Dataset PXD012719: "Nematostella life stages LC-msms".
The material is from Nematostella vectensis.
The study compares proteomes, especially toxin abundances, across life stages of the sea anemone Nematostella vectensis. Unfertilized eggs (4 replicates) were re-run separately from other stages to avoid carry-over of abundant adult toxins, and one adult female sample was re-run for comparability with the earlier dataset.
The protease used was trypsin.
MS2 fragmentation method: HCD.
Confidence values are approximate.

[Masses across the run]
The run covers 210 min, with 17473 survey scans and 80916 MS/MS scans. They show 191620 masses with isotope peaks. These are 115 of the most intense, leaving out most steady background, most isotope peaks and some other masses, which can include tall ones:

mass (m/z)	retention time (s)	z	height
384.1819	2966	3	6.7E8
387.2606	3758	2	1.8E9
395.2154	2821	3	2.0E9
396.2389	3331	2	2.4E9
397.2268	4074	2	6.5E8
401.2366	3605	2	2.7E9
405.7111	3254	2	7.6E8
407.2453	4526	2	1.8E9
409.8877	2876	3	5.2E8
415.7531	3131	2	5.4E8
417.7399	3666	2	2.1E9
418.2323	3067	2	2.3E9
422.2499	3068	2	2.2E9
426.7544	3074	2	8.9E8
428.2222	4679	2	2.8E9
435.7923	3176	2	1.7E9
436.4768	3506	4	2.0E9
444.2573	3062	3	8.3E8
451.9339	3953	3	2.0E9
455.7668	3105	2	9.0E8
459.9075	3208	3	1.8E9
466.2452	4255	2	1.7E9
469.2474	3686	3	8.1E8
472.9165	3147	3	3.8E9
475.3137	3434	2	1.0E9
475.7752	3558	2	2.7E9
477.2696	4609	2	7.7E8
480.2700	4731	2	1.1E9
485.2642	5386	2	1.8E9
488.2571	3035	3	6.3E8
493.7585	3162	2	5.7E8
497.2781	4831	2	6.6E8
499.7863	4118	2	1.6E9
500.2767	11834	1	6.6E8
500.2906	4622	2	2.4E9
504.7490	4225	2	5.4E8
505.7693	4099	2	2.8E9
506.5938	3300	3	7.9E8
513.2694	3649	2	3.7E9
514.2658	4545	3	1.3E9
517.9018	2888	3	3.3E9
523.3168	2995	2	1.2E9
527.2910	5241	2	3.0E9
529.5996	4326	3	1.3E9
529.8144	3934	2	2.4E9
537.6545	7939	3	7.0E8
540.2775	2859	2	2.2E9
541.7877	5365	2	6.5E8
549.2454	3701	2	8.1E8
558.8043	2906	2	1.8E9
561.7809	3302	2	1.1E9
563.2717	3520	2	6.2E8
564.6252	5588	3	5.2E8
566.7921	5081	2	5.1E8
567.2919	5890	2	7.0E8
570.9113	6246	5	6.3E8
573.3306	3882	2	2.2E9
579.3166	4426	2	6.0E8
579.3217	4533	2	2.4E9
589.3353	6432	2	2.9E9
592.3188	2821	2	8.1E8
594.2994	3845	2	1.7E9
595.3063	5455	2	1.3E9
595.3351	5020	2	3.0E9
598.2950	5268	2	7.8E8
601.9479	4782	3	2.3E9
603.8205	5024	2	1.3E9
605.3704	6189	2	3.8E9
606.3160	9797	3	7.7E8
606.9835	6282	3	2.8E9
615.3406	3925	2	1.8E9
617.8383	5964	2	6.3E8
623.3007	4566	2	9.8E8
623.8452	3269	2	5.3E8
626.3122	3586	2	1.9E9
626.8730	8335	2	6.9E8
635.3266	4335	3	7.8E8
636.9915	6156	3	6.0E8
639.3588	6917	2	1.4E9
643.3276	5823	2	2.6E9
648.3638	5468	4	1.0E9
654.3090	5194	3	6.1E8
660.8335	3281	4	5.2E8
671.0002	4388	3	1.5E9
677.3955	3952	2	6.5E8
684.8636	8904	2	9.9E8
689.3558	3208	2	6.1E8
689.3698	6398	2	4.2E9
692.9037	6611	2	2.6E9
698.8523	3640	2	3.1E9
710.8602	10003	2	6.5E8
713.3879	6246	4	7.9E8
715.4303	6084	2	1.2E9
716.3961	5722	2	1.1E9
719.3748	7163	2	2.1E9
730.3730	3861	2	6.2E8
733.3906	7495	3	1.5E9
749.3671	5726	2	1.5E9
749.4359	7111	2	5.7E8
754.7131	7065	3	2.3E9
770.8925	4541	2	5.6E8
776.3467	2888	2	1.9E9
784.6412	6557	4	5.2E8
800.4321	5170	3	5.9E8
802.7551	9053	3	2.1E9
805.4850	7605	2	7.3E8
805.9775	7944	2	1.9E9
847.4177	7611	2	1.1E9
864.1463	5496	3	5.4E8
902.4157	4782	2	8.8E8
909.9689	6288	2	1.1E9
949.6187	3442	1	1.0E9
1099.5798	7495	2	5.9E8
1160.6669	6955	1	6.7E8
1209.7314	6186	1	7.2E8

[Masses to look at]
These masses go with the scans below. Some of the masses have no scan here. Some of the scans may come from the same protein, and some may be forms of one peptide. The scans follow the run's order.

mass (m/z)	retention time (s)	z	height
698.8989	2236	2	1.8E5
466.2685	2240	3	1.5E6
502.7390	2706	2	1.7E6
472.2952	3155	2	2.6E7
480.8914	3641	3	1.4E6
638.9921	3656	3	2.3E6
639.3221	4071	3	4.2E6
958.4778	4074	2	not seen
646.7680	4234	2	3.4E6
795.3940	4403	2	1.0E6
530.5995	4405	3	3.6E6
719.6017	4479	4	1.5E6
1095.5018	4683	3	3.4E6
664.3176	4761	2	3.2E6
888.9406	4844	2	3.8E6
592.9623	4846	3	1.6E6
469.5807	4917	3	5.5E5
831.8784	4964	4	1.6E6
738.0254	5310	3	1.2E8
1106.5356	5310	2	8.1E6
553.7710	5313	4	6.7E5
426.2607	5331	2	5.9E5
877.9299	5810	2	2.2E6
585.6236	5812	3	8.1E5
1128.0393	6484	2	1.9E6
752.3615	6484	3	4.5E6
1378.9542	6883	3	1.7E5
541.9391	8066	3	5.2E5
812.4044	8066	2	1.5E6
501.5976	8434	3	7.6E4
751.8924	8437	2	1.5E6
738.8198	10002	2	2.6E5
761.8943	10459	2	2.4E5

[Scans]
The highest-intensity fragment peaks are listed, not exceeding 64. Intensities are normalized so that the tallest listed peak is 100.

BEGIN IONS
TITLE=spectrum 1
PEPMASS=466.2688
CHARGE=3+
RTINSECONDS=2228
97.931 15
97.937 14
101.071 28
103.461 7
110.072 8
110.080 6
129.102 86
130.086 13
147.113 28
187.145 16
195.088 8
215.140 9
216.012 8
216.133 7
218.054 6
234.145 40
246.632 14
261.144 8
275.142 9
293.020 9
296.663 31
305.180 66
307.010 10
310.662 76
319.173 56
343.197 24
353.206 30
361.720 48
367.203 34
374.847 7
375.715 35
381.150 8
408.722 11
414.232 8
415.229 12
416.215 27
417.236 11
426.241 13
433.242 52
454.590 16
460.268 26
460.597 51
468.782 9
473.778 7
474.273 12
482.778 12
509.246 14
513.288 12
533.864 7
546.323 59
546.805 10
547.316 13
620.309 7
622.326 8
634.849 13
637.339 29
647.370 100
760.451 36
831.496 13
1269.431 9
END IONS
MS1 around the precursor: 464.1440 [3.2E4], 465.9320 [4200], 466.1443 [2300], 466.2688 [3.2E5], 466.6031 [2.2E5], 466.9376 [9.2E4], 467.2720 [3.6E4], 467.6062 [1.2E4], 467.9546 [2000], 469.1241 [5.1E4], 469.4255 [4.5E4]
Proposed peptide: KKDHGAITIQASK [0.99]
Assigned peaks:
- y1, 147.113
- y2, 234.145
- y3, 305.180
- y4, 433.242
- y5, 546.323
- y6, 647.370
- y7, 760.451
- y8, 831.496
- y10^2, 513.288
- y12^2, 634.849
- b2^2, 129.102
- b6, 637.339
- b6^2, 319.173
- b7^2, 375.715
- b8^2, 426.241
- b9^2, 482.778
- b10^2, 546.805
- y1-17, 130.086
- y2-18, 216.133
- y4-18, 415.229
- y4-17, 416.215
- b4-17^2, 246.632
- b5-17^2, 275.142
- b6-17, 620.309
- b6-17^2, 310.662
- b7-17^2, 367.203
- b8-18^2, 417.236
- b9-18^2, 473.778
- b9-17^2, 474.273
- precursor-18^3, 460.268
- precursor-17^3, 460.597
- internal IT-28, 187.145
- internal HG, 195.088
- internal IT, 215.140
- internal TIQ, 343.197
- internal DHGA, 381.150
- internal TIQA, 414.232
- imm(Q), 101.071
- imm(H), 110.072

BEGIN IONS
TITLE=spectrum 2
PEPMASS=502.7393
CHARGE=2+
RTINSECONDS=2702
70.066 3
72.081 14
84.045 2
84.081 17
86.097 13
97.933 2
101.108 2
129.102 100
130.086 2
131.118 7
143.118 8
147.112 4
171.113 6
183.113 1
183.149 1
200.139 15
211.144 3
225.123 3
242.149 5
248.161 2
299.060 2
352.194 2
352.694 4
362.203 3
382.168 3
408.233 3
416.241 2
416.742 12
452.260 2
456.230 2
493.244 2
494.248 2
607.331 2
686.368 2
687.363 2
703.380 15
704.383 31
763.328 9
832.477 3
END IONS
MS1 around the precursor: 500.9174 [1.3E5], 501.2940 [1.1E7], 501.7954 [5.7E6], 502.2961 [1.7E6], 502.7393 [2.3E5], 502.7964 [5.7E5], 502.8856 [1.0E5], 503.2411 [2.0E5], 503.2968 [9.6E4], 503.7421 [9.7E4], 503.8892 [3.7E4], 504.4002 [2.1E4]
Proposed peptide: LQPEEC[Carbamidomethyl]TK [0.90]
Assigned peaks:
- y1, 147.112
- y2, 248.161
- y6, 763.328
- y6^2, 382.168
- b2, 242.149
- y1-18, 129.102
- y1-17, 130.086
- b2-17, 225.123
- imm(P), 70.066
- imm(E-18), 84.045
- imm(K-17), 84.081
- imm(L/I), 86.097
- imm(K), 101.108

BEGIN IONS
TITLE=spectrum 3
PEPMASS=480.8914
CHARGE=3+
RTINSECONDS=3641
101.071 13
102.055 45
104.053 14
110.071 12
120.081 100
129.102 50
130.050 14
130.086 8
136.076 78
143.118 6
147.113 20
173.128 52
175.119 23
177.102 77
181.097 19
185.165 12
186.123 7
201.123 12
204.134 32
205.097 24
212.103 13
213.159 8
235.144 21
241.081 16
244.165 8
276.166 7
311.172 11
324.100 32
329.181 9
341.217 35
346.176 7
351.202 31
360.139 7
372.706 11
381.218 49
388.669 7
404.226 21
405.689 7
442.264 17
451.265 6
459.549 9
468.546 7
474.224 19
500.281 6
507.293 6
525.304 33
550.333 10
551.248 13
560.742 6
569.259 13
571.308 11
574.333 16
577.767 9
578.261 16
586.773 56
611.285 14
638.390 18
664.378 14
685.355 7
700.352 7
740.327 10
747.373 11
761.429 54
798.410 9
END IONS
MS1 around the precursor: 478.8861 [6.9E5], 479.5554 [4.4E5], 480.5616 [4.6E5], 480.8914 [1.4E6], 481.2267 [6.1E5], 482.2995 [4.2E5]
Proposed peptide: KAELEEEEMFGK at M+1 [0.90]
Assigned peaks:
- y1, 147.113
- y2, 204.134
- y3, 351.202
- y5, 611.285
- y6, 740.327
- b3, 329.181
- b4, 442.264
- b5, 571.308
- b6, 700.352
- y1-18, 129.102
- y1-17, 130.086
- y2-18, 186.123
- b3-18, 311.172
- imm(E), 102.055
- imm(M), 104.053
- imm(F), 120.081

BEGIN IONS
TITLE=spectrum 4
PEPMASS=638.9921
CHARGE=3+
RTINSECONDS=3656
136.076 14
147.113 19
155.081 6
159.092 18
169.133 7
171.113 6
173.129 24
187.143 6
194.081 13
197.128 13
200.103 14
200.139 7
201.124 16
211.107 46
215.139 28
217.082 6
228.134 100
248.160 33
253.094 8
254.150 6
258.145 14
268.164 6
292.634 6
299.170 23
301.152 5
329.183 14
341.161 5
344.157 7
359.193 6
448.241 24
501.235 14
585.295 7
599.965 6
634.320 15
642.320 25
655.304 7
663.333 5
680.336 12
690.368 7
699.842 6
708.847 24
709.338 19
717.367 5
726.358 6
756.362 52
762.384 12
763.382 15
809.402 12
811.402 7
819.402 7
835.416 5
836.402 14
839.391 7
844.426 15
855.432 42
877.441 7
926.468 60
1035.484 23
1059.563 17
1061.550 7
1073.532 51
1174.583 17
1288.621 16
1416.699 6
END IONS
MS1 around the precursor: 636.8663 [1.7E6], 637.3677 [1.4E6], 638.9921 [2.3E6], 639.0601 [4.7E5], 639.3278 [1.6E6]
Proposed peptide: VQASLGANTFAVNGHAETK [0.99]
Assigned peaks:
- y1, 147.113
- y2, 248.160
- y4, 448.241
- y5, 585.295
- y6, 642.320
- y7, 756.362
- y8, 855.432
- y9, 926.468
- y10, 1073.532
- y11, 1174.583
- y12, 1288.621
- y13^2, 680.336
- y14, 1416.699
- y14^2, 708.847
- y17^2, 844.426
- b2, 228.134
- b3, 299.170
- y3-18, 359.193
- y14-18^2, 699.842
- y17-18^2, 835.416
- b2-17, 211.107
- a2, 200.139
- internal LG, 171.113
- internal SL-28, 173.129
- internal QA, 200.103
- internal SL, 201.124
- internal SLG, 258.145
- internal ASLG, 329.183
- internal GANT, 344.157

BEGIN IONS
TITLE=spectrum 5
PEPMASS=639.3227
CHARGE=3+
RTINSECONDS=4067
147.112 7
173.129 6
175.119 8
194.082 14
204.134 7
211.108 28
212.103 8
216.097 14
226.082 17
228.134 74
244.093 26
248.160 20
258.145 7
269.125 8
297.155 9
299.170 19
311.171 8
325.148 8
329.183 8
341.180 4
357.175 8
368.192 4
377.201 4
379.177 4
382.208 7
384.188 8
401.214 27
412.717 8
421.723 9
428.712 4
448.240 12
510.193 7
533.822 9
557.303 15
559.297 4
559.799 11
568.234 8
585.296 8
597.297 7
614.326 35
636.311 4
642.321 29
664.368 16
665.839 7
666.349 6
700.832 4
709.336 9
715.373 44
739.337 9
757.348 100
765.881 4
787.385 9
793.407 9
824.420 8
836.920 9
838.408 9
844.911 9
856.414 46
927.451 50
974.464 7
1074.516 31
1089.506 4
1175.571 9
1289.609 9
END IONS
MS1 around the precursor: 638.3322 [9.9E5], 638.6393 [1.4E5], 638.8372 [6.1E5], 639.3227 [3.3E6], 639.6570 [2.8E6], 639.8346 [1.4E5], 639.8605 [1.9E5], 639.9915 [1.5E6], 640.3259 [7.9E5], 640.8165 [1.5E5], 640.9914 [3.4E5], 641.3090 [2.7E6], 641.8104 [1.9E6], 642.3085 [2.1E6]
Against scan 4, the neutral mass is about 0.99 Da heavier. Recurring here: that scan's b2, b3, y1, y2, y4, y5 and y6. Shifted by that mass: scan 4's y7 to 757.348, y8 to 856.414, y9 to 927.451, y10 to 1074.516, y11 to 1175.571.
Proposed peptide: VQASLGANTFAVN[Deamidated]GHAETK [0.99]
Assigned peaks:
- y1, 147.112
- y2, 248.160
- y3, 377.201
- y4, 448.240
- y5, 585.296
- y6, 642.321
- y7, 757.348
- y7^2, 379.177
- y8, 856.414
- y8^2, 428.712
- y9, 927.451
- y10, 1074.516
- y11, 1175.571
- y12, 1289.609
- y14^2, 709.336
- y15^2, 765.881
- y17^2, 844.911
- b2, 228.134
- b3, 299.170
- y7-18, 739.337
- y8-18, 838.408
- y12-18^2, 636.311
- y14-17^2, 700.832
- b2-17, 211.108
- b4-18, 368.192
- b9-18, 824.420
- internal NT, 216.097
- internal SLG, 258.145
- internal ASLG, 329.183

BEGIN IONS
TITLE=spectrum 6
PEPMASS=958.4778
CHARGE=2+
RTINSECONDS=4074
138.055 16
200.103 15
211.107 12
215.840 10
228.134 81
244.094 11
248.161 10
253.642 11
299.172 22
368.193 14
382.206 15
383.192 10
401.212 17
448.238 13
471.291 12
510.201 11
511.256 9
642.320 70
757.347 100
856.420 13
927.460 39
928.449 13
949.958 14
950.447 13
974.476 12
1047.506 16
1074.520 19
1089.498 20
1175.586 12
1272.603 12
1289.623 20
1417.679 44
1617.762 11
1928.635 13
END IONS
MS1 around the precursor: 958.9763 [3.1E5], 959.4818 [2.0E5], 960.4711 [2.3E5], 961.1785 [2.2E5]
The same neutral mass as scan 5, in a different charge state and at about the same time. Shared peaks include scan 5's y4, y6, y7, y8, y9, y10, y11 and y12.
Proposed peptide: VQASLGANTFAVN[Deamidated]GHAETK [0.99]
Assigned peaks:
- y2, 248.161
- y4, 448.238
- y6, 642.320
- y7, 757.347
- y8, 856.420
- y9, 927.460
- y10, 1074.520
- y11, 1175.586
- y12, 1289.623
- y14, 1417.679
- y16, 1617.762
- b2, 228.134
- b3, 299.172
- y12-17, 1272.603
- b2-17, 211.107
- b4-18, 368.193
- precursor-17^2, 949.958
- internal QA, 200.103

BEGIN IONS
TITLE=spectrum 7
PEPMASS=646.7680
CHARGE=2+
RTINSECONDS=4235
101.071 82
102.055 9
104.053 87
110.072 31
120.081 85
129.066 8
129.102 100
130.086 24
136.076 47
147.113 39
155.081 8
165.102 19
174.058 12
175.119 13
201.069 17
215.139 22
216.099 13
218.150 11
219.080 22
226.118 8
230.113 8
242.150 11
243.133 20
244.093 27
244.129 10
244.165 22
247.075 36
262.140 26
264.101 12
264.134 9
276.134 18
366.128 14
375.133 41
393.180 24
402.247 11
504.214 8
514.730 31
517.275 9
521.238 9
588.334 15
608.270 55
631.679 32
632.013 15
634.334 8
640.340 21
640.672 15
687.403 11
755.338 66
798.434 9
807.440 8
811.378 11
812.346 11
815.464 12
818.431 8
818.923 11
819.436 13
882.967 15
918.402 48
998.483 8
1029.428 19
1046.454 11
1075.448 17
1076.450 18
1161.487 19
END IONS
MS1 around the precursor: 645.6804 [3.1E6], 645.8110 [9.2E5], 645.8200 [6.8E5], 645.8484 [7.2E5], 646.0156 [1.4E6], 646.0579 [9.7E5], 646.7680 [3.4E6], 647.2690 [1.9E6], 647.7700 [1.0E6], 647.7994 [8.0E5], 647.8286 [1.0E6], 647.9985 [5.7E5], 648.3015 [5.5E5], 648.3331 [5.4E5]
Proposed peptide: MDQYFSQMDK [0.99]
Assigned peaks:
- y1, 147.113
- y2, 262.140
- y3, 393.180
- y4, 521.238
- y5, 608.270
- y6, 755.338
- y7, 918.402
- y8, 1046.454
- y9, 1161.487
- b2, 247.075
- b3, 375.133
- y1-18, 129.102
- y1-17, 130.086
- y2-18, 244.129
- y4-17, 504.214
- y8-17, 1029.428
- y8-18^2, 514.730
- a2, 219.080
- internal SQ, 216.099
- internal DQ, 244.093
- imm(Q), 101.071
- imm(M), 104.053
- imm(F), 120.081
- imm(Y), 136.076

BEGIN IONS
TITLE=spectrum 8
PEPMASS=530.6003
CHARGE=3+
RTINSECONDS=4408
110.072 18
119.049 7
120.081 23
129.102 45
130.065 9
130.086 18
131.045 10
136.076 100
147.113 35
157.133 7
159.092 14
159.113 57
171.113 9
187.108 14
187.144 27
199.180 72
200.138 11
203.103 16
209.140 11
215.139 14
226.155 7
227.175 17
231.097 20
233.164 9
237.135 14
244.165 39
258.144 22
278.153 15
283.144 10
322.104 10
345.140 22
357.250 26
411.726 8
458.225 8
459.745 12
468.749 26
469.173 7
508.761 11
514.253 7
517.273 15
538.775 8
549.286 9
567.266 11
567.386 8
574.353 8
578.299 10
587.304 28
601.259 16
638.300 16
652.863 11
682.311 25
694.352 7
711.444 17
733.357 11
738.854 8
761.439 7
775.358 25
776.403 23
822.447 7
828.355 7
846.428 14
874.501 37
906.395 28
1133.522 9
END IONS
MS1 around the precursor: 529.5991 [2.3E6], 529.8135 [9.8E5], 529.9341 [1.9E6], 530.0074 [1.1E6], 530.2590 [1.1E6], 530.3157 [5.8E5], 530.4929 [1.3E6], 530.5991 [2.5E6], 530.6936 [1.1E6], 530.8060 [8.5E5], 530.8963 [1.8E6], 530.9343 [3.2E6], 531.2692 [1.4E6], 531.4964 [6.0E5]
Proposed peptide: ILTENIMHTC[Carbamidomethyl]VMK [0.99]
Assigned peaks:
- y1, 147.113
- y2, 278.153
- y5, 638.300
- y6, 775.358
- y7, 906.395
- y9, 1133.522
- y9^2, 567.266
- y11^2, 682.311
- y12^2, 738.854
- b2, 227.175
- y1-18, 129.102
- y1-17, 130.086
- a2, 199.180
- internal TEN, 345.140
- internal LTEN, 458.225
- imm(H), 110.072
Probable co-eluting peptide: SVYGSPIPLK [z=2] - b2 187.108, y3 357.250, y5 567.386, y7 711.444, y8 874.501

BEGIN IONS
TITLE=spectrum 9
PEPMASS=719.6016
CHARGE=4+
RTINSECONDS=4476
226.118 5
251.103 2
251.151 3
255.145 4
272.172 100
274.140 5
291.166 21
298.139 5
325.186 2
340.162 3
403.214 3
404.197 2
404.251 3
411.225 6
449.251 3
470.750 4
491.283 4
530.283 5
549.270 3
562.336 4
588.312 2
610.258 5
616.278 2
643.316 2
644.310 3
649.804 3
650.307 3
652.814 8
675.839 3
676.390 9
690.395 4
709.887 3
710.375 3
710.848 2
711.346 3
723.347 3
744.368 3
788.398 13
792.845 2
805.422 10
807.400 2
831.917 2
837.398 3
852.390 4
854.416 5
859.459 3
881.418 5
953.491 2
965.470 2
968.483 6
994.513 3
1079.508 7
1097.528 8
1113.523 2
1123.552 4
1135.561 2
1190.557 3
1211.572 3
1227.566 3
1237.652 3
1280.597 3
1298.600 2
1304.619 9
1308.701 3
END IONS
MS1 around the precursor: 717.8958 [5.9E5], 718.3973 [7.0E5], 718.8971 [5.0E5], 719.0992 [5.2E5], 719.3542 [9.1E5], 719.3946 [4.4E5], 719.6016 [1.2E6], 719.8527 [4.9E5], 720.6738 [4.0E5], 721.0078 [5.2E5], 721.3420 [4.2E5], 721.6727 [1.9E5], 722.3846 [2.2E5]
Proposed peptide: no confident match

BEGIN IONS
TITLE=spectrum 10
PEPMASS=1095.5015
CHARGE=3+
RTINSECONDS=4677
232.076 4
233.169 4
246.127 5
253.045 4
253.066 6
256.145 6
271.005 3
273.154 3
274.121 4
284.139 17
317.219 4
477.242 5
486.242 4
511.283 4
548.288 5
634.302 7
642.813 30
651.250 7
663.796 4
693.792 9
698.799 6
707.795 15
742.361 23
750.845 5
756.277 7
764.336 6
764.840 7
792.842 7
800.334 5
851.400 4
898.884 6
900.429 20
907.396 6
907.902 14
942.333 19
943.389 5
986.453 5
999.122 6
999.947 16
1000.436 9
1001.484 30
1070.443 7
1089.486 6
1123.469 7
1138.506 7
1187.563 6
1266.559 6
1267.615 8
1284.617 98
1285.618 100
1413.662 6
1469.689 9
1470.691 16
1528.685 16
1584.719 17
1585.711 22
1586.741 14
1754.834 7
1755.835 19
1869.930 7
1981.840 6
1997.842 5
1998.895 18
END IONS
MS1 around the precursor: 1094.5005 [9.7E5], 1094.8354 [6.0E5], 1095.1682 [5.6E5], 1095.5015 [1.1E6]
Proposed peptide: DATGNC[Carbamidomethyl]HADKAC[Carbamidomethyl]IIGLDGGAPWTSAGHAC[Carbamidomethyl]AVK at M+3 [0.99]
Assigned peaks:
- y3, 317.219
- y4, 477.242
- y5, 548.288
- y7, 742.361
- y9, 900.429
- y10, 1001.484
- y11, 1187.563
- y12, 1284.617
- y12^2, 642.813
- y15, 1469.689
- y18, 1754.834
- b7, 756.277
- b9, 942.333
- b10, 1070.443
- b12^2, 651.250
- b13^2, 707.795
- b14^2, 764.336
- b15, 1584.719
- b15^2, 792.842
- b20, 1997.842
- y12-17^2, 634.302
- b11-18, 1123.469
- b13-18^2, 698.799
- internal AC[Carbamidomethyl], 232.076
- internal C[Carbamidomethyl]I-28, 246.127
- internal PW-28, 256.145
- internal C[Carbamidomethyl]I, 274.121
- internal PW, 284.139
- b14^2 isotope, 764.840
- y12 isotope, 1285.618
- y15 isotope, 1470.691
- b15 isotope, 1585.711
- y18 isotope, 1755.835

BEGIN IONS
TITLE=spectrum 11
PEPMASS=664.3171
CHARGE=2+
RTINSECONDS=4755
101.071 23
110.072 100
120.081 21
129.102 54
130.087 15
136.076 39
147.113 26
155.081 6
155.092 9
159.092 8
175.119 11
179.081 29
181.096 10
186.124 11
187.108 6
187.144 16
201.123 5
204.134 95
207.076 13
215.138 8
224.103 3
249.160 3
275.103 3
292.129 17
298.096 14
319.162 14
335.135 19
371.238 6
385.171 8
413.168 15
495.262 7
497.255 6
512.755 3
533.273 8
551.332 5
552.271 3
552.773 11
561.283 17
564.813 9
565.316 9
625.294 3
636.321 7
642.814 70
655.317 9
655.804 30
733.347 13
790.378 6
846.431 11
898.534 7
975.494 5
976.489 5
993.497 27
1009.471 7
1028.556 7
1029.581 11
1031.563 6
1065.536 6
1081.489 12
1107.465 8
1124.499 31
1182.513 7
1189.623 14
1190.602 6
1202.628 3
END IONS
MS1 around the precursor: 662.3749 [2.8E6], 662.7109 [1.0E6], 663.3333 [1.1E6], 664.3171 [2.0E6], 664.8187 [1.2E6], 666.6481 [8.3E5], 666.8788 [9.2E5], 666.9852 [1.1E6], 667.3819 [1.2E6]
Proposed peptide: [Carbamyl]-YQFLREEDGK [0.90]
Assigned peaks:
- y1, 147.113
- y2, 204.134
- y3, 319.162
- y6, 733.347
- y7, 846.431
- y8, 993.497
- y8^2, 497.255
- y9^2, 561.283
- b1, 207.076
- b2, 335.135
- b7, 1009.471
- b8, 1124.499
- y1-18, 129.102
- y1-17, 130.087
- y2-18, 186.124
- y2-17, 187.108
- y8-18, 975.494
- y9-17^2, 552.773
- b8-17, 1107.465
- a1, 179.081
- precursor-18^2, 655.317
- precursor-17^2, 655.804
- imm(Q), 101.071
- imm(F), 120.081
- imm(Y), 136.076
- y8-18 isotope, 976.489

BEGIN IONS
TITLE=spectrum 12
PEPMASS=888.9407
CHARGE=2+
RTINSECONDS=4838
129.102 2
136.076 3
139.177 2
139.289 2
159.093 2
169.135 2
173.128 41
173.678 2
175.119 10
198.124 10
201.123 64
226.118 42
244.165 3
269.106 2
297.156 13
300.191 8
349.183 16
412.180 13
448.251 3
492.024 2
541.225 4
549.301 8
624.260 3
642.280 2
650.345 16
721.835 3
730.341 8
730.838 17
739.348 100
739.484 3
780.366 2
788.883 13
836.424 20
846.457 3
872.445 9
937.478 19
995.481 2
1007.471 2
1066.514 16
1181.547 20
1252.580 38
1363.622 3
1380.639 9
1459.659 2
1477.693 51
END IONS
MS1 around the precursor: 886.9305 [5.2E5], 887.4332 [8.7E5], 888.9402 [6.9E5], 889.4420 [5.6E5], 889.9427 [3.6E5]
Proposed peptide: TVVPQADETWTTVSSR [0.99]
Assigned peaks:
- y1, 175.119
- y3, 349.183
- y4, 448.251
- y5, 549.301
- y6, 650.345
- y7, 836.424
- y8, 937.478
- y9, 1066.514
- y10, 1181.547
- y11, 1252.580
- y12, 1380.639
- y13, 1477.693
- y13^2, 739.348
- y14^2, 788.883
- b2, 201.123
- b3, 300.191
- y12-17, 1363.622
- y13-18^2, 730.341
- y13-17^2, 730.838
- y14-17^2, 780.366
- a2, 173.128
- internal PQ-28, 198.124
- internal PQ, 226.118
- internal PQA, 297.156
- internal PQAD, 412.180
- internal PQADE, 541.225
- imm(W), 159.093

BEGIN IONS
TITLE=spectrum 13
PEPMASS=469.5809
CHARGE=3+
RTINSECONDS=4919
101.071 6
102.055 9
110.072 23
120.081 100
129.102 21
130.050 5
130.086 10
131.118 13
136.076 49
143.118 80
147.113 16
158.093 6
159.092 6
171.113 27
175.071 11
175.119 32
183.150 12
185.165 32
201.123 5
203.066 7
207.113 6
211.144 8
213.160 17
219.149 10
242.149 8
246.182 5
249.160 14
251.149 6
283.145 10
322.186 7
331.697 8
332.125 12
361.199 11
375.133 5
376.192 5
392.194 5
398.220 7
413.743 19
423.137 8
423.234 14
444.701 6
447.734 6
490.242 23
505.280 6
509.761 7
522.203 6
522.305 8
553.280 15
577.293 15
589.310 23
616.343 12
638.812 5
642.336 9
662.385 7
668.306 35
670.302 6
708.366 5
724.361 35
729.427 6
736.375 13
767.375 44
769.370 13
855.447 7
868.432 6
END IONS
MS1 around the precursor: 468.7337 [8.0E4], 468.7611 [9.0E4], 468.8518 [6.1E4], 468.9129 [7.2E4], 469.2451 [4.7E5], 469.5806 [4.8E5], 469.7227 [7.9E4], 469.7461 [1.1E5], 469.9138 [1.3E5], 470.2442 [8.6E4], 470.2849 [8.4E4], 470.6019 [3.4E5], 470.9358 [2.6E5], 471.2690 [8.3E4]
Proposed peptide: LQFYNVHLNMK [0.99]
Assigned peaks:
- y1, 147.113
- y3, 392.194
- y4, 505.280
- y5, 642.336
- y7, 855.447
- y8^2, 509.761
- b2, 242.149
- y1-18, 129.102
- y1-17, 130.086
- y10-17^2, 638.812
- imm(Q), 101.071
- imm(H), 110.072
- imm(F), 120.081
- imm(Y), 136.076

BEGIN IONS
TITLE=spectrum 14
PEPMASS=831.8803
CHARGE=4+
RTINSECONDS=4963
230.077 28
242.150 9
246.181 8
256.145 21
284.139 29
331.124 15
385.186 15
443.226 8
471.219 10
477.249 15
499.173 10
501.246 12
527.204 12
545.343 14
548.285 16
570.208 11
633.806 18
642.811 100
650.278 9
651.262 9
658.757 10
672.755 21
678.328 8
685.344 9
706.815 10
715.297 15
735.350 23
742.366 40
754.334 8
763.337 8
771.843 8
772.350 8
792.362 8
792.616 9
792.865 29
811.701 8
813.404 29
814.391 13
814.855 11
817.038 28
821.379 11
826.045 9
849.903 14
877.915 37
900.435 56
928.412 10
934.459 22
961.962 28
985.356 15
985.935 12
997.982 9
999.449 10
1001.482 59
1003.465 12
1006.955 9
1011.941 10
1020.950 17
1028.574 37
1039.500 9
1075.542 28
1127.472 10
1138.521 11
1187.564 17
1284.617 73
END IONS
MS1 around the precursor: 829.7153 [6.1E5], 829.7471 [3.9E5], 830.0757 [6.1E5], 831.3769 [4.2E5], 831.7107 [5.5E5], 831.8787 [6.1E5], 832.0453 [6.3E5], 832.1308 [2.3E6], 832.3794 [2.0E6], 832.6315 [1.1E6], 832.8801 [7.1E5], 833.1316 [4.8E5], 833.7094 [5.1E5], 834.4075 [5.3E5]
Proposed peptide: [Carbamyl]-DATGNC[Carbamidomethyl]HADKAC[Carbamidomethyl]IIGLDGGAPWTSAGHAC[Carbamidomethyl]AVK [0.85]
Assigned peaks:
- y2, 246.181
- y4, 477.249
- y5, 548.285
- y6, 685.344
- y7, 742.366
- y8, 813.404
- y9, 900.435
- y10, 1001.482
- y10^2, 501.246
- y11, 1187.564
- y12, 1284.617
- y12^2, 642.811
- y13^2, 678.328
- y15^2, 735.350
- y16^2, 792.865
- y18^2, 877.915
- y19^2, 934.459
- b2, 230.077
- b3, 331.124
- b12^2, 672.755
- b17^2, 928.412
- b20^2, 1020.950
- y12-18^2, 633.806
- b20-18^2, 1011.941
- internal PW-28, 256.145
- internal PW, 284.139
- internal PWT, 385.186

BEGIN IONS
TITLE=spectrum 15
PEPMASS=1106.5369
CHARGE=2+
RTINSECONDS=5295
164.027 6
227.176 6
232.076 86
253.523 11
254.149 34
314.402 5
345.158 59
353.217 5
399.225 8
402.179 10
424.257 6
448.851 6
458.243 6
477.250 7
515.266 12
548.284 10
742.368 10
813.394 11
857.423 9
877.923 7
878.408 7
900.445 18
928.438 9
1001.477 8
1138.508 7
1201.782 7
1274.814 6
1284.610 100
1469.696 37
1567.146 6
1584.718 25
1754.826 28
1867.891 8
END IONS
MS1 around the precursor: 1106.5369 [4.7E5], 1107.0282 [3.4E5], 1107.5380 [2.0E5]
Relative to scan 14, this peptide measures about 1112.43 Da lighter. The peaks in common include scan 14's y4, y5, y7, y8, y9, y10, y12 and y18^2.
Proposed peptide: AC[Carbamidomethyl]IIGLDGGAPWTSAGHAC[Carbamidomethyl]AVK [0.99]
Assigned peaks:
- y4, 477.250
- y5, 548.284
- y7, 742.368
- y8, 813.394
- y9, 900.445
- y10, 1001.477
- y12, 1284.610
- y15, 1469.696
- y16, 1584.718
- y18, 1754.826
- y18^2, 877.923
- y19, 1867.891
- b2, 232.076
- b3, 345.158
- b4, 458.243
- b5, 515.266
- b9, 857.423
- b10, 928.438
- internal II, 227.176
- internal IGLD, 399.225
- internal AC[Carbamidomethyl]AV, 402.179

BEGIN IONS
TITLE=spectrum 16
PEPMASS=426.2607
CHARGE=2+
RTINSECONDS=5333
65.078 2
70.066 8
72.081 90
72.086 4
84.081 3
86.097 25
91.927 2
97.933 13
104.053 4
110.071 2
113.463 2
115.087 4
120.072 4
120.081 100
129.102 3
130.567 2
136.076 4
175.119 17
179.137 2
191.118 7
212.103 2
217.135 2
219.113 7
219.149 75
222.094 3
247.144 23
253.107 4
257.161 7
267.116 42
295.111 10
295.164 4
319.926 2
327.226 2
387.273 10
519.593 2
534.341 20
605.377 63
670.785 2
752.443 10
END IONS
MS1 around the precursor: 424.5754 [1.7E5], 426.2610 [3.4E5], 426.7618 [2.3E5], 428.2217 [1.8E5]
Proposed peptide: VFAFIVR [0.99]
Assigned peaks:
- y1, 175.119
- y3, 387.273
- y4, 534.341
- y5, 605.377
- y6, 752.443
- b2, 247.144
- y2-17, 257.161
- a2, 219.149
- internal FA-28, 191.118
- internal FA, 219.113
- imm(V), 72.081
- imm(L/I), 86.097
- imm(F), 120.081

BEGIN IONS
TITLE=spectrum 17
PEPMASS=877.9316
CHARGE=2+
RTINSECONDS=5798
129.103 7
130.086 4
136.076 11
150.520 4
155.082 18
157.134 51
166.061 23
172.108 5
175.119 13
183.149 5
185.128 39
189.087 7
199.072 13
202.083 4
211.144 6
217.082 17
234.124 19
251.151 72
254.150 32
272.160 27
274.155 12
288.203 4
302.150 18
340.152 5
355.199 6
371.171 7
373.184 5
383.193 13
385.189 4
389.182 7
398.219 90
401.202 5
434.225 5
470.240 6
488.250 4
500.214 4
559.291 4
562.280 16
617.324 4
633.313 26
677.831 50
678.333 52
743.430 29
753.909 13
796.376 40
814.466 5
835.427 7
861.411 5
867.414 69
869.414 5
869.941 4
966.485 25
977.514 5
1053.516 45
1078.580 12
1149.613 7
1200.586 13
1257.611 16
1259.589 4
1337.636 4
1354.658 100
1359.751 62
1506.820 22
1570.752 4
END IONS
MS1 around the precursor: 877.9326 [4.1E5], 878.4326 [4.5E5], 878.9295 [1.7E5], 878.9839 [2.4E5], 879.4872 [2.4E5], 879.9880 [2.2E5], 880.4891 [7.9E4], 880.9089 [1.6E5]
Proposed peptide: AISEPGFSVAYANLC[Carbamidomethyl]R [0.99]
Assigned peaks:
- y1, 175.119
- y4, 562.280
- y5, 633.313
- y6, 796.376
- y7, 867.414
- y8, 966.485
- y9, 1053.516
- y10, 1200.586
- y11, 1257.611
- y12, 1354.658
- y12^2, 677.831
- b2, 185.128
- b3, 272.160
- b4, 401.202
- y12-17, 1337.636
- b3-18, 254.150
- b4-18, 383.193
- a2, 157.134
- precursor-17^2, 869.414
- internal PG, 155.082
- internal SE-28, 189.087
- internal SE-18, 199.072
- internal SE, 217.082
- internal PGF, 302.150
- internal PGFS, 389.182
- internal PGFSV, 488.250
- internal PGFSVA, 559.291
- imm(Y), 136.076
- y12^2 isotope, 678.333

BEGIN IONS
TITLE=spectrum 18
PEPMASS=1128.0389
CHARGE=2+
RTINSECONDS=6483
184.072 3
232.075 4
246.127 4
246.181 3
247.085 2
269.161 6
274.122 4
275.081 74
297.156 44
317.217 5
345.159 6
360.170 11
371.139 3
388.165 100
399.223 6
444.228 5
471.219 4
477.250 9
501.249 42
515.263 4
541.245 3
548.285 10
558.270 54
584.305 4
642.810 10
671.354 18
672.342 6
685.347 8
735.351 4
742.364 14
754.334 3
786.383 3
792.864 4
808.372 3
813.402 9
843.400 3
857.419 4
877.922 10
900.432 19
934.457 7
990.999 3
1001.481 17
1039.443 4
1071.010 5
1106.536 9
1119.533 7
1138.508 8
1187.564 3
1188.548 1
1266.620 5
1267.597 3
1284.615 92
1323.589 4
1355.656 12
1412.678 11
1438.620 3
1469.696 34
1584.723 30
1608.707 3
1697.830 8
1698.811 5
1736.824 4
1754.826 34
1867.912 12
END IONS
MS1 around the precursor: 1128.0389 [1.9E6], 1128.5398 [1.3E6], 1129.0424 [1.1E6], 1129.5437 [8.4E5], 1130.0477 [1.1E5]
Relative to scan 15, the neutral mass is about 43.00 Da heavier. The peaks in common include that scan's y8, y10, y12, y15, y16, y18, y18^2 and y19. Moved by the same mass: that scan's b2 to 275.081, b3 to 388.165, b4 to 501.249, b5 to 558.270, b9 to 900.432.
Proposed peptide: [Carbamyl]-AC[Carbamidomethyl]IIGLDGGAPWTSAGHAC[Carbamidomethyl]AVK [0.90]
Assigned peaks:
- y2, 246.181
- y3, 317.217
- y4, 477.250
- y5, 548.285
- y6, 685.347
- y7, 742.364
- y8, 813.402
- y10, 1001.481
- y11, 1187.564
- y12, 1284.615
- y12^2, 642.810
- y14, 1412.678
- y15, 1469.696
- y15^2, 735.351
- y16, 1584.723
- y16^2, 792.864
- y18, 1754.826
- y18^2, 877.922
- y19, 1867.912
- y19^2, 934.457
- y20^2, 990.999
- y21^2, 1071.010
- b2, 275.081
- b3, 388.165
- b4, 501.249
- b5, 558.270
- b6, 671.354
- b7, 786.383
- b8, 843.400
- b9, 900.432
- y12-17, 1267.597
- y18-18, 1736.824
- a2, 247.085
- a3, 360.170
- precursor-17^2, 1119.533
- internal AC[Carbamidomethyl], 232.075
- internal C[Carbamidomethyl]I-28, 246.127
- internal C[Carbamidomethyl]I, 274.122
- internal IGLD, 399.223
- internal C[Carbamidomethyl]IIG, 444.228

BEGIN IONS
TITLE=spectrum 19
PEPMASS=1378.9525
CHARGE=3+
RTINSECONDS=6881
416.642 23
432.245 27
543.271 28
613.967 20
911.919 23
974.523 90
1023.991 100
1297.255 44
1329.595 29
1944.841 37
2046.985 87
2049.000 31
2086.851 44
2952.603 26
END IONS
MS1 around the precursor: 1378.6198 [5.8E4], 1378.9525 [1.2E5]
Proposed peptide: FPPPEMGSGAVNAEDEDDEVPELVENFDEPSKTEGVEK at M+2 [0.60]
Assigned peaks:
- y4, 432.245
- y9, 974.523
- y18, 2046.985
- y18^2, 1023.991
- y36^2, 1944.841
- b20, 2086.851
- y5-18, 543.271

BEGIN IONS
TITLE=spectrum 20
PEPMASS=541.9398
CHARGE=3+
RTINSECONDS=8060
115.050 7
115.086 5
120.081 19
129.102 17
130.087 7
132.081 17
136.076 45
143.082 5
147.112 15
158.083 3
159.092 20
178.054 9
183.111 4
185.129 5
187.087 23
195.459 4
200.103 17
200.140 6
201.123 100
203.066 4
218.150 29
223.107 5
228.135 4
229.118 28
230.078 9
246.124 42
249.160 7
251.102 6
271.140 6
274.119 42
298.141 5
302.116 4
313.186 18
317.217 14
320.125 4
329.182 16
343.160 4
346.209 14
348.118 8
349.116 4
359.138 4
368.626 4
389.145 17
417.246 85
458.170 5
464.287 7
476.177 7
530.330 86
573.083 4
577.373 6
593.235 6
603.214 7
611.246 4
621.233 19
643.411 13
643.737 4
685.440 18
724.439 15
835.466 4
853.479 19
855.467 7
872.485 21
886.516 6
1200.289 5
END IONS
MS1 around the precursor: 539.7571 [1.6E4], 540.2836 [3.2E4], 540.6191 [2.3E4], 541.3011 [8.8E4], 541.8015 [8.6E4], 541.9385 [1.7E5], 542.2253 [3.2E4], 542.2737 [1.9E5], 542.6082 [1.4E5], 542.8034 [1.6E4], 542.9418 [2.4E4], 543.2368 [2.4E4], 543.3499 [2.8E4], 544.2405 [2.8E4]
Proposed peptide: SWDSYIDNLLAQAK [0.99]
Assigned peaks:
- y1, 147.112
- y2, 218.150
- y3, 346.209
- y4, 417.246
- y5, 530.330
- y6, 643.411
- y8, 872.485
- b2, 274.119
- b3, 389.145
- b4, 476.177
- y1-18, 129.102
- y1-17, 130.087
- y2-18, 200.140
- y2-17, 201.123
- y3-17, 329.182
- b4-18, 458.170
- b5-18, 621.233
- a2, 246.124
- internal LA, 185.129
- internal AQ, 200.103
- internal DS, 203.066
- internal SY-28, 223.107
- internal NL, 228.135
- internal ID, 229.118
- internal DN, 230.078
- internal SY, 251.102
- internal AQA, 271.140
- internal WD, 302.116
- internal LAQ, 313.186
- internal IDN, 343.160
- imm(Y), 136.076
- imm(W), 159.092

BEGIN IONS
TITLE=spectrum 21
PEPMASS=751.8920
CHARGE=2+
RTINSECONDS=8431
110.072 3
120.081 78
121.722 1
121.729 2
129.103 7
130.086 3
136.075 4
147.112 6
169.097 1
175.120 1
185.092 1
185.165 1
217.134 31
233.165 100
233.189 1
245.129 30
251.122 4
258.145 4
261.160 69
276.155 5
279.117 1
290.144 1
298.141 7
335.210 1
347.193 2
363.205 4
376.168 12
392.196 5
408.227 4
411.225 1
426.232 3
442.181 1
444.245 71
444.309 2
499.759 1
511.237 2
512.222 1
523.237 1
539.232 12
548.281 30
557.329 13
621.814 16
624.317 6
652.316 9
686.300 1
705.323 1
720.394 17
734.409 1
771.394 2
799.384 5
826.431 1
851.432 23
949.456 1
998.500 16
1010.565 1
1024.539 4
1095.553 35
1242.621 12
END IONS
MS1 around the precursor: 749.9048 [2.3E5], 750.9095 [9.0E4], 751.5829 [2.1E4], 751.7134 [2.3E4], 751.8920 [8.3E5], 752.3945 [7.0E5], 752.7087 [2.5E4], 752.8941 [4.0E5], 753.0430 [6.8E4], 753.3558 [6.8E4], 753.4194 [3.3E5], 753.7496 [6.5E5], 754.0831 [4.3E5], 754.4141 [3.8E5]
Proposed peptide: FIFPFMYLPAEK [0.99]
Assigned peaks:
- y1, 147.112
- y2, 276.155
- y3, 347.193
- y4, 444.245
- y5, 557.329
- y6, 720.394
- y7, 851.432
- y8, 998.500
- y8^2, 499.759
- y9, 1095.553
- y9^2, 548.281
- y10, 1242.621
- y10^2, 621.814
- b2, 261.160
- b3, 408.227
- y1-18, 129.103
- y1-17, 130.086
- y2-18, 258.145
- y4-18, 426.232
- a2, 233.165
- internal PA, 169.097
- internal FP-28, 217.134
- internal FP, 245.129
- internal FM-28, 251.122
- internal FM, 279.117
- internal PAE, 298.141
- internal PFM, 376.168
- internal FPF, 392.196
- internal LPAE, 411.225
- internal FMY, 442.181
- internal FPFM, 523.237
- internal PFMY, 539.232
- internal PFMYL, 652.316
- imm(F), 120.081
- imm(Y), 136.075

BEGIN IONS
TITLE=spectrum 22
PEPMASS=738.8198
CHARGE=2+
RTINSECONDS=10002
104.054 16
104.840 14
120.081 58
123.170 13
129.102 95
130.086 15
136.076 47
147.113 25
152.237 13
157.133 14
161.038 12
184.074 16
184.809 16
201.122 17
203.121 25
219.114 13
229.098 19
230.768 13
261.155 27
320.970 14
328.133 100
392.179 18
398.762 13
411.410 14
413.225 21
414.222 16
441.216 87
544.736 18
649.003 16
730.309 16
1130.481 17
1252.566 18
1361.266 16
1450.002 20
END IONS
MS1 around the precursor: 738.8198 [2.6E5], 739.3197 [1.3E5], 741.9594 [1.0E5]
Proposed peptide: none found

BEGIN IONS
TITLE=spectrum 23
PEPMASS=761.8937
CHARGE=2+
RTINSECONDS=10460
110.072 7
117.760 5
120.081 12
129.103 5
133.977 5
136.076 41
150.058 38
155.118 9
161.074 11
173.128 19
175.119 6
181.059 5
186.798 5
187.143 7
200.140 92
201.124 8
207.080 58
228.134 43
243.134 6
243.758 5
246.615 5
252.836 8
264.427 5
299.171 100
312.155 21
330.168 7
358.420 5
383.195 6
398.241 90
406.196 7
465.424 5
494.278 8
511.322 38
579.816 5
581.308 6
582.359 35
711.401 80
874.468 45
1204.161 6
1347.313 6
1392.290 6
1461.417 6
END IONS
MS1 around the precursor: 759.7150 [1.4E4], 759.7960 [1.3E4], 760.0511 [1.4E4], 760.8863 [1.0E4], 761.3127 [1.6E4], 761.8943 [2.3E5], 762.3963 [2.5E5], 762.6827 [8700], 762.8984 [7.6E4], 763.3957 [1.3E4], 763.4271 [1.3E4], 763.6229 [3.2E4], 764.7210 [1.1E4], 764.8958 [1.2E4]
Proposed peptide: [Carbamidomethyl]-AVAVIAEYLESLGM [0.75]
Assigned peaks:
- y1, 150.058
- y2, 207.080
- b2, 228.134
- b3, 299.171
- b4, 398.241
- b5, 511.322
- b6, 582.359
- b7, 711.401
- b8, 874.468
- a2, 200.140
- internal SL-28, 173.128
- internal SL, 201.124
- internal LE, 243.134
- internal LES-18, 312.155
- internal LES, 330.168
- internal EYL, 406.196
- imm(Y), 136.076

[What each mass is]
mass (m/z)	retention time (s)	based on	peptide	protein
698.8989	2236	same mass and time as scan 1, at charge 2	KKDHGAITIQASK	Profilin (A7SQ65)
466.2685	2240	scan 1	KKDHGAITIQASK	Profilin (A7SQ65)
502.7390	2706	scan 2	LQPEEC[Carbamidomethyl]TK	Profilin (A7SQ65)
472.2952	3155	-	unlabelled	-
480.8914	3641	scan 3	KAELEEEEMFGK at M+1	Eukaryotic translation initiation factor 4 gamma 2 (A7ST03)
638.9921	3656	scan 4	VQASLGANTFAVNGHAETK	Transcription factor BTF3 (A7RTW0)
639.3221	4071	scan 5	VQASLGANTFAVN[Deamidated]GHAETK	Transcription factor BTF3 (A7RTW0)
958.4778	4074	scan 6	VQASLGANTFAVN[Deamidated]GHAETK	Transcription factor BTF3 (A7RTW0)
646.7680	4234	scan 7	MDQYFSQMDK	Eukaryotic translation initiation factor 4 gamma 2 (A7ST03)
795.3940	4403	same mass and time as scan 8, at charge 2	ILTENIMHTC[Carbamidomethyl]VMK	Eukaryotic translation initiation factor 4 gamma 2 (A7ST03)
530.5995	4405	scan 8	ILTENIMHTC[Carbamidomethyl]VMK	Eukaryotic translation initiation factor 4 gamma 2 (A7ST03)
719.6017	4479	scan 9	unlabelled	-
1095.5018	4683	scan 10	DATGNC[Carbamidomethyl]HADKAC[Carbamidomethyl]IIGLDGGAPWTSAGHAC[Carbamidomethyl]AVK at M+3	Profilin (A7SQ65)
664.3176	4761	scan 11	[Carbamyl]-YQFLREEDGK	Profilin (A7SQ65)
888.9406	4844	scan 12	TVVPQADETWTTVSSR	Eukaryotic translation initiation factor 4 gamma 2 (A7ST03)
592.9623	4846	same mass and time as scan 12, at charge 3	TVVPQADETWTTVSSR	Eukaryotic translation initiation factor 4 gamma 2 (A7ST03)
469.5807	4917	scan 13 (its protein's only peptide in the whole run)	LQFYNVHLNMK	WASH1 WAHD domain-containing protein (A7S4U2) (rests on one peptide)
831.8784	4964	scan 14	[Carbamyl]-DATGNC[Carbamidomethyl]HADKAC[Carbamidomethyl]IIGLDGGAPWTSAGHAC[Carbamidomethyl]AVK	Profilin (A7SQ65)
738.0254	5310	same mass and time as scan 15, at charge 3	AC[Carbamidomethyl]IIGLDGGAPWTSAGHAC[Carbamidomethyl]AVK	Profilin (A7SQ65)
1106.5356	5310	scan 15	AC[Carbamidomethyl]IIGLDGGAPWTSAGHAC[Carbamidomethyl]AVK	Profilin (A7SQ65)
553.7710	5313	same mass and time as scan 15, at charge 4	AC[Carbamidomethyl]IIGLDGGAPWTSAGHAC[Carbamidomethyl]AVK	Profilin (A7SQ65)
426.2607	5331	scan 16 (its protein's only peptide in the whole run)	VFAFIVR	PID domain-containing protein (A7S2P5) (rests on one peptide)
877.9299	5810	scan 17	AISEPGFSVAYANLC[Carbamidomethyl]R	Eukaryotic translation initiation factor 4 gamma 2 (A7ST03)
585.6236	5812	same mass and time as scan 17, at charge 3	AISEPGFSVAYANLC[Carbamidomethyl]R	Eukaryotic translation initiation factor 4 gamma 2 (A7ST03)
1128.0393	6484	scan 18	[Carbamyl]-AC[Carbamidomethyl]IIGLDGGAPWTSAGHAC[Carbamidomethyl]AVK	Profilin (A7SQ65)
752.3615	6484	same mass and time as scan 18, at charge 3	[Carbamyl]-AC[Carbamidomethyl]IIGLDGGAPWTSAGHAC[Carbamidomethyl]AVK	Profilin (A7SQ65)
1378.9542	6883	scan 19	FPPPEMGSGAVNAEDEDDEVPELVENFDEPSKTEGVEK at M+2 (uncertain)	Transcription factor BTF3 (A7RTW0), if the peptide is right
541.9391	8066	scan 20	SWDSYIDNLLAQAK	Profilin (A7SQ65)
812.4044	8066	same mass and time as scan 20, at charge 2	SWDSYIDNLLAQAK	Profilin (A7SQ65)
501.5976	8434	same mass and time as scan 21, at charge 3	FIFPFMYLPAEK	C2 domain-containing protein (A7SHC3)
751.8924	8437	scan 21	FIFPFMYLPAEK	C2 domain-containing protein (A7SHC3)
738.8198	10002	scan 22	unlabelled	-
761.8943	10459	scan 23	[Carbamidomethyl]-AVAVIAEYLESLGM (uncertain)	Profilin (A7SQ65), if the peptide is right

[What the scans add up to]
- Scans 1, 2, 10, 11, 14, 15, 18 and 20: 6 peptides of Profilin (NEMVEDRAFT_v1g246711, A7SQ65). These scans cover residues 2-55, 80-89 and 95-107 of its 140 residues. Scan 23 may belong here too.
- Scans 3, 7, 8, 12 and 17: 5 peptides of Eukaryotic translation initiation factor 4 gamma 2 (NEMVEDRAFT_v1g130495, A7ST03). These scans cover residues 47-62, 121-132, 150-162, 195-204 and 273-288 of its 821 residues.